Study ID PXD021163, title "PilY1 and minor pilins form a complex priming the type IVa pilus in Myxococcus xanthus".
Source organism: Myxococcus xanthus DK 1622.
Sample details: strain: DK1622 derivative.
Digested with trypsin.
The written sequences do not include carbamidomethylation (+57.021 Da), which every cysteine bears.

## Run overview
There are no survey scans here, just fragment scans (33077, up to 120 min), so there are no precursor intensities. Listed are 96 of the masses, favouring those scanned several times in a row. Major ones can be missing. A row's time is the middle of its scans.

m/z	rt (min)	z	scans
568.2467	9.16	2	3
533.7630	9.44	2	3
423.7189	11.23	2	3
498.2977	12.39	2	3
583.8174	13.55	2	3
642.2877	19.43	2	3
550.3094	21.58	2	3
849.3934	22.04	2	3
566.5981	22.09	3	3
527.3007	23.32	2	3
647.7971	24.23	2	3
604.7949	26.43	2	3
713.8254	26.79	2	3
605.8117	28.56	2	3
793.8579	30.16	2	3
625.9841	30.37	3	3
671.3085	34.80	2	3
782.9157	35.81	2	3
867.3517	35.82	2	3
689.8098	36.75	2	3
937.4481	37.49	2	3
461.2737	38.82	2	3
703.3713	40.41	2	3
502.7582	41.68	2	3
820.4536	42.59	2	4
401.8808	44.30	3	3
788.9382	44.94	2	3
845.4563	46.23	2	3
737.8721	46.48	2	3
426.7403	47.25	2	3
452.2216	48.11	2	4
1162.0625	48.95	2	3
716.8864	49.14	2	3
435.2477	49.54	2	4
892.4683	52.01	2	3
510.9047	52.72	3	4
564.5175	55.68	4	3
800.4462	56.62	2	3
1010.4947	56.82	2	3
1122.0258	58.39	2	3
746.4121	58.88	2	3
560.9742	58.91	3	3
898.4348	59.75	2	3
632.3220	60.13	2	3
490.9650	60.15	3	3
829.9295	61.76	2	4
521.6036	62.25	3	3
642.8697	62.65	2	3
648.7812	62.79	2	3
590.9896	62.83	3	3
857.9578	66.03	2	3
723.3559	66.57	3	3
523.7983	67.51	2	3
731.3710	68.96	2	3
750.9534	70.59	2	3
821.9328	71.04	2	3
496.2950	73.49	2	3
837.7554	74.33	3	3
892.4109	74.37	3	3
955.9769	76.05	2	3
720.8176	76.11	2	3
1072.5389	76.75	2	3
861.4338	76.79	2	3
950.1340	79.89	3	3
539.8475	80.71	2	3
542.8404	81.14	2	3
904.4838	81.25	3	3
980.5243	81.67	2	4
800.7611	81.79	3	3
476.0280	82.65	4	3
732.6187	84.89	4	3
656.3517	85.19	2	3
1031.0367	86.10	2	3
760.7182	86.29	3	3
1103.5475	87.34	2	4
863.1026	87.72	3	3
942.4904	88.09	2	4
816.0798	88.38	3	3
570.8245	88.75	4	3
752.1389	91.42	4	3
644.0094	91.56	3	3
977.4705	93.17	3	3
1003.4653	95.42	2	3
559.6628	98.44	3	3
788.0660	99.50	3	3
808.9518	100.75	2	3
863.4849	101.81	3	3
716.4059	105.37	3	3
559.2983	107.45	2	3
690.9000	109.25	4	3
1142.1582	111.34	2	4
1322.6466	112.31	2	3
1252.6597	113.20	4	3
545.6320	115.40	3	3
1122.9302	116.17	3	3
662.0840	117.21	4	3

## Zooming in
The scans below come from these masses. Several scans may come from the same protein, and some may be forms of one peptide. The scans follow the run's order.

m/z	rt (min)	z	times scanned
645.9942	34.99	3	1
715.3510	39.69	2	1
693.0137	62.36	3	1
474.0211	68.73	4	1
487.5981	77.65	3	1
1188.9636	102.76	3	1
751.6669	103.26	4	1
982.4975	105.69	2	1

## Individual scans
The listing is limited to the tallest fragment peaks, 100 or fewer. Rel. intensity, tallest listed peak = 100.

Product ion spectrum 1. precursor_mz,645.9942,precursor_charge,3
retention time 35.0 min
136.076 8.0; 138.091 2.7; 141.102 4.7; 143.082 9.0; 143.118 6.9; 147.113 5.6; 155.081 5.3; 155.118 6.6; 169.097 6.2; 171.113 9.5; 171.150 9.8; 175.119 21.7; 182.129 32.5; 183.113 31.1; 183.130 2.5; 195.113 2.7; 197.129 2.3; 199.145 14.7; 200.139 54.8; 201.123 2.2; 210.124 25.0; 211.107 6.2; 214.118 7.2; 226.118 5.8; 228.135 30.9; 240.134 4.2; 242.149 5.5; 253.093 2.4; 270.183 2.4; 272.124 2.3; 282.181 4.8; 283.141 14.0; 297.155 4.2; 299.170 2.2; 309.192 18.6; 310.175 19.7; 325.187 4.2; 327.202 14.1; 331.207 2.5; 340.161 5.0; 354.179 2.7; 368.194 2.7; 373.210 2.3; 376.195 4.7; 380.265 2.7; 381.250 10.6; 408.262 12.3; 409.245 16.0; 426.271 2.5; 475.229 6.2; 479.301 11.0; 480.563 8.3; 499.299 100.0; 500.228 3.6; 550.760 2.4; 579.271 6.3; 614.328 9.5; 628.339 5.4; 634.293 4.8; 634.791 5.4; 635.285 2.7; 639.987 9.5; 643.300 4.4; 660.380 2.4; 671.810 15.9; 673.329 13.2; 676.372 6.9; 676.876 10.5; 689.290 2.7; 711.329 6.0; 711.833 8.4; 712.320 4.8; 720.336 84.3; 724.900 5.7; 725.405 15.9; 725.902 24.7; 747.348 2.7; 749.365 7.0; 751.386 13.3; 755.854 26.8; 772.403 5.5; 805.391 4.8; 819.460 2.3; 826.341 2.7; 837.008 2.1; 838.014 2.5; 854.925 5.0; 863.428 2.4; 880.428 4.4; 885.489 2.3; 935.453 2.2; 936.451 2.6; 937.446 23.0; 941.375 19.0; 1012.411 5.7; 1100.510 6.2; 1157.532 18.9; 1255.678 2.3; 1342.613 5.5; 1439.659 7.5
Assignments: 175.119 y1 +R, 331.207 y3 +GV, 499.299 y5 +PA, 614.328 y6 +D, 751.386 y7 +H, 376.195 y7^2, 880.428 y8 +E, 937.446 y9 +G, 1100.510 y10 +Y, 550.760 y10^2, 1157.532 y11 +G, 579.271 y11^2, 643.300 y12^2 +Q, 1342.613 y13 +G, 671.810 y13^2, 1439.659 y14 +P, 720.336 y14^2, 755.854 y15^2 +A, 805.391 y16^2 +V, 854.925 y17^2 +V, 228.135 b2 +QV, 327.202 b3 +V, 426.271 b4 +V, 634.293 y12-18^2, 634.791 y12-17^2, 711.329 y14-18^2, 747.348 y15-17^2, 210.124 b2-18, 211.107 b2-17, 309.192 b3-18, 310.175 b3-17, 408.262 b4-18, 409.245 b4-17, 479.301 b5-18, 200.139 a2, 639.987 precursor-18^3, 141.102 int. AP-28, 143.118 int. VA-28, 155.081 int. PG, 169.097 int. AP, 171.113 int. VA, 171.150 int. VV-28, 199.145 int. VV, 226.118 int. APG, 253.093 int. HD, 270.183 int. VVA, 283.141 int. PGQ, 325.187 int. VAPG, 340.161 int. PGQG, 354.179 int. APGQ, 136.076 imm(Y), 711.833 y14-18^2 iso1
Best hit: QVVVAPGQGYGEHDPAGVR
Reliability: near certain
From: Peptidyl-prolyl cis-trans isomerase (slyD, Q1D9P9)

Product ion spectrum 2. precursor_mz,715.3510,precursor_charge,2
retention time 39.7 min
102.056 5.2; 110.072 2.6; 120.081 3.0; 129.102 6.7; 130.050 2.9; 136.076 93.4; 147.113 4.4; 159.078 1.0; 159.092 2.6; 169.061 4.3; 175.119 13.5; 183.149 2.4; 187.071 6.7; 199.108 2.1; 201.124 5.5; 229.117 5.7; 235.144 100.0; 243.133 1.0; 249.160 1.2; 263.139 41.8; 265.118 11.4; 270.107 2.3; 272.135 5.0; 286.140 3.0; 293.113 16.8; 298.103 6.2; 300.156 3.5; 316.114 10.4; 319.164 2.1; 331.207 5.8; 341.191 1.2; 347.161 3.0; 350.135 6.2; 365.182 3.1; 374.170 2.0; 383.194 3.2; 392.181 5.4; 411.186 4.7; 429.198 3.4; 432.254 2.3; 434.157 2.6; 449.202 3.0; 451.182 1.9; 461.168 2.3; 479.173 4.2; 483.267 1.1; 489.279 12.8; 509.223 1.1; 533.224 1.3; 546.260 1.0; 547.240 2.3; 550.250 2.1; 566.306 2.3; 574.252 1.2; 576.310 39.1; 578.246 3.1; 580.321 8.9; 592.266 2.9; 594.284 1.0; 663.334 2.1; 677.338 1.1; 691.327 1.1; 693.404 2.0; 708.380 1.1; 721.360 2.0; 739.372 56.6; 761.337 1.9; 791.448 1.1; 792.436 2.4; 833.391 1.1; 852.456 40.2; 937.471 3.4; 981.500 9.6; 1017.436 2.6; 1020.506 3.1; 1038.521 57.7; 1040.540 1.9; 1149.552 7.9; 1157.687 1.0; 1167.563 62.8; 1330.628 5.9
Assignments: 175.119 y1 +R, 331.207 y3 +GV, 432.254 y4 +T, 489.279 y5 +G, 576.310 y6 +S, 739.372 y7 +Y, 852.456 y8 +L, 981.500 y9 +E, 1038.521 y10 +G, 1167.563 y11 +E, 1330.628 y12 +Y, 263.139 b2 +VY, 392.181 b3 +E, 449.202 b4 +G, 578.246 b5 +E, 691.327 b6 +L, 721.360 y7-18, 1020.506 y10-18, 1149.552 y11-18, 374.170 b3-18, 235.144 a2, 550.250 a5, 663.334 a6, 159.078 int. GT, 169.061 int. EG-18, 187.071 int. EG, 243.133 int. EL, 265.118 int. YE-28, 293.113 int. YE, 298.103 int. EGE-18, 300.156 int. GEL, 316.114 int. EGE, 350.135 int. YEG, 429.198 int. EGEL, 102.056 imm(E), 136.076 imm(Y)
Best hit: VYEGELYSGTGVR
Reliability: near certain
From: Outer membrane protein assembly factor BamA (MXAN_4728, Q1D383)

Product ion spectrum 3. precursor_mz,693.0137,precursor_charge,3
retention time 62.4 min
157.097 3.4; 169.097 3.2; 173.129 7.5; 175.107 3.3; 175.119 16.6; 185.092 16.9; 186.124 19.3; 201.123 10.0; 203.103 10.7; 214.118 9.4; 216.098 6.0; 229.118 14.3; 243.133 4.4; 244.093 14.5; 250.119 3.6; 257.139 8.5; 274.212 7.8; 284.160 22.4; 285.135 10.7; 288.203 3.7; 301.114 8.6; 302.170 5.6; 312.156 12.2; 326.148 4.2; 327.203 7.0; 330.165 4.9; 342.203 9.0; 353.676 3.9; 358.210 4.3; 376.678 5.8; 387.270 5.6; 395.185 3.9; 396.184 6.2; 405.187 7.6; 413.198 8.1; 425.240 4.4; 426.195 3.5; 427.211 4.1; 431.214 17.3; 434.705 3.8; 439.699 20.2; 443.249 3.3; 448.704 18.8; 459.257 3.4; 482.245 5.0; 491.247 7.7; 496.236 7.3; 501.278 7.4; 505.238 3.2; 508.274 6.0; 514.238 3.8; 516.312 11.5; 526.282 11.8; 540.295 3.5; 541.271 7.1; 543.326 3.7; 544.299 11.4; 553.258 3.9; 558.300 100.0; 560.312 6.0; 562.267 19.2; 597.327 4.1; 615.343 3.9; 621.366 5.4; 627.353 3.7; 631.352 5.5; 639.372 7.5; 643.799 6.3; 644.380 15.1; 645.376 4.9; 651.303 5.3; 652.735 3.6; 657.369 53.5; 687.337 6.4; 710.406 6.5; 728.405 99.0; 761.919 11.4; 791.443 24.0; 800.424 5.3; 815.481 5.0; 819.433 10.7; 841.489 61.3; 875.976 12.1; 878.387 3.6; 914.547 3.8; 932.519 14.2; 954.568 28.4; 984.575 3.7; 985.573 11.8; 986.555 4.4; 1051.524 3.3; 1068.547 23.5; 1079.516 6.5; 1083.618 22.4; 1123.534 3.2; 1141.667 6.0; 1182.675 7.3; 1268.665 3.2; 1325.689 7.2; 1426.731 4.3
Assignments: 175.119 y1 +R, 288.203 y2 +L, 387.270 y3 +V, 516.312 y4 +E, 644.380 y5 +Q, 791.443 y6 +F, 1068.547 y8 +NY, 1268.665 y10 +SI, 1325.689 y11 +G, 1426.731 y12 +T, 285.135 b2 +HF, 413.198 b3 +Q, 514.238 b4 +T, 651.303 b5 +H, 326.148 b5^2, 376.678 b6^2 +T, 405.187 b7^2 +G, 448.704 b8^2 +S, 505.238 b9^2 +I, 1123.534 b10 +N, 562.267 b10^2, 643.799 b11^2 +Y, 627.353 y5-17, 1051.524 y8-17, 395.185 b3-18, 496.236 b4-18, 396.184 b7-18^2, 878.387 b8-18, 439.699 b8-18^2, 553.258 b10-18^2, 257.139 a2, 687.337 precursor-17^3, 342.203 int. EVL
Best hit: HFQTHTGSINYFQEVLR
Reliability: near certain
From: Uncharacterized protein (MXAN_0790, Q1DE70)
Probable second peptide in the scan: TTVELLAVPTANR, charge 2, m/z 692.89; its peaks: 203.103 b2, 302.170 b3, 431.214 b4, 544.299 b5, 558.300 y5, 657.369 y6, 728.405 y7, 841.489 y8, 954.568 y9, 1083.618 y10

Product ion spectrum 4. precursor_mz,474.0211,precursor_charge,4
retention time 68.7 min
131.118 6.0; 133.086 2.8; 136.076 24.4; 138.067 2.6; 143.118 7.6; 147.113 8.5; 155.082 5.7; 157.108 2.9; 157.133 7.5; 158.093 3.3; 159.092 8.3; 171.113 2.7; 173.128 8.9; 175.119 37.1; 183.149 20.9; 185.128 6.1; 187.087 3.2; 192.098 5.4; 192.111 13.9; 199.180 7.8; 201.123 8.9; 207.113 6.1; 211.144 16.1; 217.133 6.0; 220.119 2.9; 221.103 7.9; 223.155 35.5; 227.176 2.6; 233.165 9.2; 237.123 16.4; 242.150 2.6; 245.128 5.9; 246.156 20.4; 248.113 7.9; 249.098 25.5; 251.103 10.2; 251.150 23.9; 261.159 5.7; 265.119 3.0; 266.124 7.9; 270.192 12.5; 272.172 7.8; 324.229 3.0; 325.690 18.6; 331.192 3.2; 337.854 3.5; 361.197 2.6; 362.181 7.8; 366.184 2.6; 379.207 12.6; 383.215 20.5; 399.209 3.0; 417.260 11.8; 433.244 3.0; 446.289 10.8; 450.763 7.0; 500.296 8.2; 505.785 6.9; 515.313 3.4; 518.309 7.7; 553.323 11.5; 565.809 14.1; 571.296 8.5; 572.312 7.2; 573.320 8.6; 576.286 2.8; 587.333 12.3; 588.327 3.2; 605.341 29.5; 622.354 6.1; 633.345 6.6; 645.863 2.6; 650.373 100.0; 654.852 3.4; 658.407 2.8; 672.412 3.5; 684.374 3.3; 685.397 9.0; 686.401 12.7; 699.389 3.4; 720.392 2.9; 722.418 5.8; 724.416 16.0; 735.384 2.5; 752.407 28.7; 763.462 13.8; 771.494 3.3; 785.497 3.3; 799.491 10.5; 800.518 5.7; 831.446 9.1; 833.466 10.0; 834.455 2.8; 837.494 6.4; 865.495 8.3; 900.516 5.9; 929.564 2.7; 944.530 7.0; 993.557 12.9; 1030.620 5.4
Assignments: 175.119 y1 +R, 246.156 y2 +A, 383.215 y3 +H, 192.111 y3^2, 553.323 y5 +GI, 650.373 y6 +P, 325.690 y6^2, 763.462 y7 +I, 900.516 y8 +H, 450.763 y8^2, 270.192 b2 +RI, 417.260 b3 +F, 518.309 b4 +T, 605.341 b5 +S, 752.407 b6 +F, 865.495 b7 +L, 993.557 b8 +Q, 565.809 b9^2 +H, 622.354 b10^2 +I, 699.389 b12^2 +PG, 157.108 y1-18, 158.093 y1-17, 633.345 y6-17, 500.296 b4-18, 587.333 b5-18, 735.384 b6-17, 724.416 a6, 837.494 a7, 143.118 int. GI-28, 155.082 int. PG, 171.113 int. GI, 183.149 int. IP-28, 211.144 int. IP, 223.155 int. HI-28, 233.165 int. IF-28, 242.150 int. LQ, 251.150 int. HI, 261.159 int. IF, 266.124 int. QH, 379.207 int. LQH
Best hit: RIFTSFLQHIPGIHAR
Reliability: near certain
From: Mannosyltransferase (MXAN_2921, Q1D891)

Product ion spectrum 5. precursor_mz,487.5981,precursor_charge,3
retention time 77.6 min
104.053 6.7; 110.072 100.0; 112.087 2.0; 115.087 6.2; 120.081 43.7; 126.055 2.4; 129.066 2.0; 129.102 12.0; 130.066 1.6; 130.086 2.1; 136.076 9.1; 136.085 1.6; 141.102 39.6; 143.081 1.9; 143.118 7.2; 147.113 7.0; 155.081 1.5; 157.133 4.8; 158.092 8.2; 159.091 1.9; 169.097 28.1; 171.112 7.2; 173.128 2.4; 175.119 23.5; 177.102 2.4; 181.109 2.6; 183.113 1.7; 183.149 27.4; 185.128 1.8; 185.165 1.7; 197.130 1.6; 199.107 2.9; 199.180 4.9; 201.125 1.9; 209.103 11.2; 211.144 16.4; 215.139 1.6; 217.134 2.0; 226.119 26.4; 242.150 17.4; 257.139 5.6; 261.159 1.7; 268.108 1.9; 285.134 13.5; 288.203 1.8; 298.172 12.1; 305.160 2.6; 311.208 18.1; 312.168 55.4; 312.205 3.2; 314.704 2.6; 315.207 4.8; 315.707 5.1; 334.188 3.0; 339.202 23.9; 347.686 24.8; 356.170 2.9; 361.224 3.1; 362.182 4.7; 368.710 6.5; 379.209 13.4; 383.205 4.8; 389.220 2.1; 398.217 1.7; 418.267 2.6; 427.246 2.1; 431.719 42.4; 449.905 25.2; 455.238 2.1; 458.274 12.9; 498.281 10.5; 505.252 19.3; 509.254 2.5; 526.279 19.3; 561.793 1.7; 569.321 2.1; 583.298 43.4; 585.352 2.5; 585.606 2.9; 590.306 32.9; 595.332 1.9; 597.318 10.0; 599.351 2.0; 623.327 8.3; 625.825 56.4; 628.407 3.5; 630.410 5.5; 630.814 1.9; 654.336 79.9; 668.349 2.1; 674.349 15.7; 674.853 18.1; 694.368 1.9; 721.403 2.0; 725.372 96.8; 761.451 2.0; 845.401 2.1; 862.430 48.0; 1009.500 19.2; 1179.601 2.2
Assignments: 175.119 y1 +R, 379.209 y3 +GF, 526.279 y4 +F, 583.298 y5 +G, 654.336 y6 +A, 725.372 y7 +A, 862.430 y8 +H, 431.719 y8^2, 1009.500 y9 +F, 505.252 y9^2, 561.793 y10^2 +L, 1179.601 y11 +G, 590.306 y11^2, 625.825 y12^2 +A, 674.349 y13^2 +P, 449.905 y13^3, 211.144 b2 +LP, 339.202 b4 +AG, 599.351 b6 +LF, 368.710 b7^2 +H, 158.092 y1-17, 305.160 y2-17, 362.182 y3-17, 509.254 y4-17, 845.401 y8-17, 183.149 a2, 311.208 a4, 115.087 int. AA-28, 129.066 int. AG, 141.102 int. PA-28, 143.081 int. AA, 143.118 int. GL-28, 169.097 int. PA, 171.112 int. GL, 181.109 int. HA-28, 209.103 int. HA, 226.119 int. PAG, 242.150 int. AGL, 257.139 int. FH-28, 261.159 int. LF, 285.134 int. FH, 356.170 int. FHA, 389.220 int. AGLF, 398.217 int. LFH, 455.238 int. GLFH, 623.327 int. PAGLFH, 110.072 imm(H), 112.087 imm(R-17), 120.081 imm(F), 674.853 y13^2 iso1
Best hit: LPAGLFHAAGFGFR
Reliability: near certain
From: Outer membrane protein assembly factor BamA (MXAN_4728, Q1D383)

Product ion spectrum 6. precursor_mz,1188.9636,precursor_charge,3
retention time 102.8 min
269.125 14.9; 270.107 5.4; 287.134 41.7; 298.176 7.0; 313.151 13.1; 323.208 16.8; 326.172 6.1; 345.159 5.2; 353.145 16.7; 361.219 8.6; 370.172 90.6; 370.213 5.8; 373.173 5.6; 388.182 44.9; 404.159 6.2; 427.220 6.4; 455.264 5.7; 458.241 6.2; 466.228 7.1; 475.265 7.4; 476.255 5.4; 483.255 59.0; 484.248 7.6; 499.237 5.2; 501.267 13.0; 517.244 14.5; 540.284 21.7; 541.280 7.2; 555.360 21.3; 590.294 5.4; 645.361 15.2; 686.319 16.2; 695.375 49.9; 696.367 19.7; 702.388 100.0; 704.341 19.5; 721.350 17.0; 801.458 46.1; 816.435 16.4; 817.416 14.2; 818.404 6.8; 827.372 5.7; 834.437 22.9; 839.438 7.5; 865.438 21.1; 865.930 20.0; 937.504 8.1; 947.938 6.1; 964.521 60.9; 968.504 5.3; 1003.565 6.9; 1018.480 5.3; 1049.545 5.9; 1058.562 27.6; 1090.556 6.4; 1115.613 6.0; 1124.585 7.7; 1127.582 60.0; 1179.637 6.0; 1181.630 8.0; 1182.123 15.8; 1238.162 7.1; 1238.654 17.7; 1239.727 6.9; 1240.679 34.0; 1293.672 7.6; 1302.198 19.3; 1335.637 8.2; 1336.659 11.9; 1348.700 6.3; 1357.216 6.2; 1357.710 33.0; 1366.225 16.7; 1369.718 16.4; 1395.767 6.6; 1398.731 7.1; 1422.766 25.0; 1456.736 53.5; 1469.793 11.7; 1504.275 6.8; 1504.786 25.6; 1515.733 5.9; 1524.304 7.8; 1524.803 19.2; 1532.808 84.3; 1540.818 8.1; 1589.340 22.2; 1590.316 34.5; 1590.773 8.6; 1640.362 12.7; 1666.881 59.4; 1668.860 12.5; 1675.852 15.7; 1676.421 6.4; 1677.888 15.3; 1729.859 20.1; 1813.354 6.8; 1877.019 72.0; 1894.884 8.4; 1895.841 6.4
Assignments: 361.219 y3 +SVR, 475.265 y4 +N, 645.361 y6 +GI, 702.388 y7 +G, 801.458 y8 +V, 964.521 y9 +Y, 1127.582 y10 +Y, 1240.679 y11 +L, 1369.718 y12 +E, 1456.736 y13 +S, 1666.881 y15 +PI, 1877.019 y17 +PL, 1181.630 y21^2, 1238.162 y22^2 +L, 1302.198 y23^2 +Q, 1366.225 y24^2 +Q, 1422.766 y25^2 +I, 1532.808 y27^2 +GY, 1589.340 y28^2 +I, 287.134 b3 +TNA, 388.182 b4 +T, 501.267 b5 +I, 721.350 b7 +GY, 834.437 b8 +I, 1090.556 b10 +QQ, 458.241 y4-17, 1115.613 y20-17^2, 1293.672 y23-17^2, 1357.216 y24-18^2, 1357.710 y24-17^2, 1524.304 y27-17^2, 269.125 b3-18, 270.107 b3-17, 370.172 b4-18, 483.255 b5-18, 484.248 b5-17, 540.284 b6-18, 816.435 b8-18, 817.416 b8-17, 298.176 int. PIS, 427.220 int. PISE, 1182.123 y21^2 iso1, 1238.654 y22^2 iso1, 1524.803 y27-17^2 iso1
Best hit: TNATIGYIQQLDQNKPLPISELYYVGGINSVR
Reliability: near certain
From: Outer membrane protein assembly factor BamA (MXAN_4728, Q1D383)

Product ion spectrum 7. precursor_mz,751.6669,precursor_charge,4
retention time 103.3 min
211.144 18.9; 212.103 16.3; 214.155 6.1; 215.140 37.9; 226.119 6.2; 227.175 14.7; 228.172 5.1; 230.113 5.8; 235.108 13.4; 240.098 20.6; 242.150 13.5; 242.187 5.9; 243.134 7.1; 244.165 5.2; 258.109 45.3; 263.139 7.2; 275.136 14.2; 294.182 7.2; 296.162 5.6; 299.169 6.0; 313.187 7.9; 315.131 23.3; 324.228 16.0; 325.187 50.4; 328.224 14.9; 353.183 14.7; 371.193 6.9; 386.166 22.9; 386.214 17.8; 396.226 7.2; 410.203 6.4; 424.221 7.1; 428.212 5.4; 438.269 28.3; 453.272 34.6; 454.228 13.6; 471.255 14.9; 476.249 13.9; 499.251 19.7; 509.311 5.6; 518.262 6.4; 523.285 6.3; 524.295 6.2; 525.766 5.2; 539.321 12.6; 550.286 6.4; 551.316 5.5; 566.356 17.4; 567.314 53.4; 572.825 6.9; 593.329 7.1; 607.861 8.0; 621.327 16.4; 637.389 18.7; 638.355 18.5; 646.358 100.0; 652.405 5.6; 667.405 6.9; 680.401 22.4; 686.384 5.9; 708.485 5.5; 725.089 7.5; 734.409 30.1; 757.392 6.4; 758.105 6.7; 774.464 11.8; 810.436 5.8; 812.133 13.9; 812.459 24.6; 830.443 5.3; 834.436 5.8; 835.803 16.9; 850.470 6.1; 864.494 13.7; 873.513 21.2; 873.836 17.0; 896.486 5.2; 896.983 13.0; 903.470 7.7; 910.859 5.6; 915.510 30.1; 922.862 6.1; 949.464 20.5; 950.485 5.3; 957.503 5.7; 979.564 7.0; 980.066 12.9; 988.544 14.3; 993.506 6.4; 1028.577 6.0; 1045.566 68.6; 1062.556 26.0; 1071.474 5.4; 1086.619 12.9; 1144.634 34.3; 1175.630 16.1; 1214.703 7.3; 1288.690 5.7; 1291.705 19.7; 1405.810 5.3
Assignments: 646.358 y6, 774.464 y7 +K, 873.513 y8 +V, 988.544 y9 +D, 1045.566 y10 +G, 523.285 y10^2, 1144.634 y11 +V, 572.825 y11^2, 1291.705 y12 +F, 810.436 y15^2 +SQL, 915.510 y17^2 +PI, 979.564 y18^2 +K, 1086.619 y20^2 +TL, 812.133 y22^3 +YV, 835.803 y23^3 +A, 258.109 b3 +AGE, 386.166 b4 +Q, 499.251 b5 +L, 980.066 b18^2, 240.098 b3-18, 230.113 a3, 471.255 a5, 313.187 int. QLA, 315.131 int. GEQ, 353.183 int. EQL-18, 371.193 int. EQL, 428.212 int. GEQL, 476.249 int. QLAY, 539.321 int. PISQL, 686.384 int. PISQLF
Best hit: AGEQLAYVTLKPISQLFVGDVKPPSFAK
Reliability: near certain
From: Uncharacterized protein (MXAN_0790, Q1DE70)

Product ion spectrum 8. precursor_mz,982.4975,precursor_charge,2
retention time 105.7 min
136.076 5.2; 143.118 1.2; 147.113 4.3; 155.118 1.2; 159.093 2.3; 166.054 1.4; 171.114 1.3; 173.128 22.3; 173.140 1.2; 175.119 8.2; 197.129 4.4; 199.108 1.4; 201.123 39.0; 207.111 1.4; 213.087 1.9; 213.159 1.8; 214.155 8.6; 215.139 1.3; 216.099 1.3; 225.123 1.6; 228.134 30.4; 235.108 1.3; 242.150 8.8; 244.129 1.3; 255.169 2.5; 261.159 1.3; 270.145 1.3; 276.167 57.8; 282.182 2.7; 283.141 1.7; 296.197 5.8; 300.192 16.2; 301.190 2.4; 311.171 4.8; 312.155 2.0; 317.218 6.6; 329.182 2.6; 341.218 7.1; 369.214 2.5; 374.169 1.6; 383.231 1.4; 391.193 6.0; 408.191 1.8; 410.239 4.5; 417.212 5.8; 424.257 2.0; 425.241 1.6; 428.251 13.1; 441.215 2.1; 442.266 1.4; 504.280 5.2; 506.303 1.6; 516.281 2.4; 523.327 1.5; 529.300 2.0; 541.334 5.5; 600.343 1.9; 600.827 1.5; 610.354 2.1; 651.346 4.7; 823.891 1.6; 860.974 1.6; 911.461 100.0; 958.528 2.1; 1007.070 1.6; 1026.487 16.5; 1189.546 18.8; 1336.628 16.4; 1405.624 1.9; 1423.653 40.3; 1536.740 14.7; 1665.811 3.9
Assignments: 175.119 y1 +R, 276.167 y2 +T, 391.193 y3 +D, 504.280 y4 +L, 651.346 y5 +F, 911.461 y7 +PY, 1026.487 y8 +D, 1189.546 y9 +Y, 1336.628 y10 +F, 1423.653 y11 +S, 1536.740 y12 +L, 201.123 b2 +SL, 300.192 b3 +V, 428.251 b4 +Q, 541.334 b5 +L, 374.169 y3-17, 823.891 y13-18^2, 282.182 b3-18, 410.239 b4-18, 523.327 b5-18, 610.354 b6-18, 173.128 a2, 207.111 int. SF-28, 213.087 int. DP, 213.159 int. LV, 214.155 int. QL-28, 228.134 int. VQ, 235.108 int. SF, 242.150 int. QL, 261.159 int. FL, 311.171 int. QLS-18, 329.182 int. QLS, 341.218 int. LVQ, 408.191 int. PYF, 136.076 imm(Y)
Best hit: SLVQLSFYDPYFLDTR
Reliability: near certain
From: Outer membrane protein assembly factor BamA (MXAN_4728, Q1D383)

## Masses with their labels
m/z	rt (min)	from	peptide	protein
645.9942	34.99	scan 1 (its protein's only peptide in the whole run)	QVVVAPGQGYGEHDPAGVR	slyD (rests on one peptide)
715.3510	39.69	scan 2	VYEGELYSGTGVR	Outer membrane protein assembly factor BamA (Q1D383)
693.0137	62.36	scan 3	HFQTHTGSINYFQEVLR	Uncharacterized protein (Q1DE70)
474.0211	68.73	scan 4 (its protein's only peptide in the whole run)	RIFTSFLQHIPGIHAR	Mannosyltransferase (Q1D891) (rests on one peptide)
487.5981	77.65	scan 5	LPAGLFHAAGFGFR	Outer membrane protein assembly factor BamA (Q1D383)
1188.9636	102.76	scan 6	TNATIGYIQQLDQNKPLPISELYYVGGINSVR	Outer membrane protein assembly factor BamA (Q1D383)
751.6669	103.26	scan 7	AGEQLAYVTLKPISQLFVGDVKPPSFAK	Uncharacterized protein (Q1DE70)
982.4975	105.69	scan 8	SLVQLSFYDPYFLDTR	Outer membrane protein assembly factor BamA (Q1D383)

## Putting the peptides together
- Scans 2, 5, 6 and 8: 4 peptides of Outer membrane protein assembly factor BamA (MXAN_4728, Q1D383). These scans cover residues 350-362, 445-460, 591-622 and 698-711 of its 746 residues.
- Scans 3 and 7: 2 peptides of Uncharacterized protein (MXAN_0790, Q1DE70). These scans cover residues 95-122 and 209-225 of its 230 residues.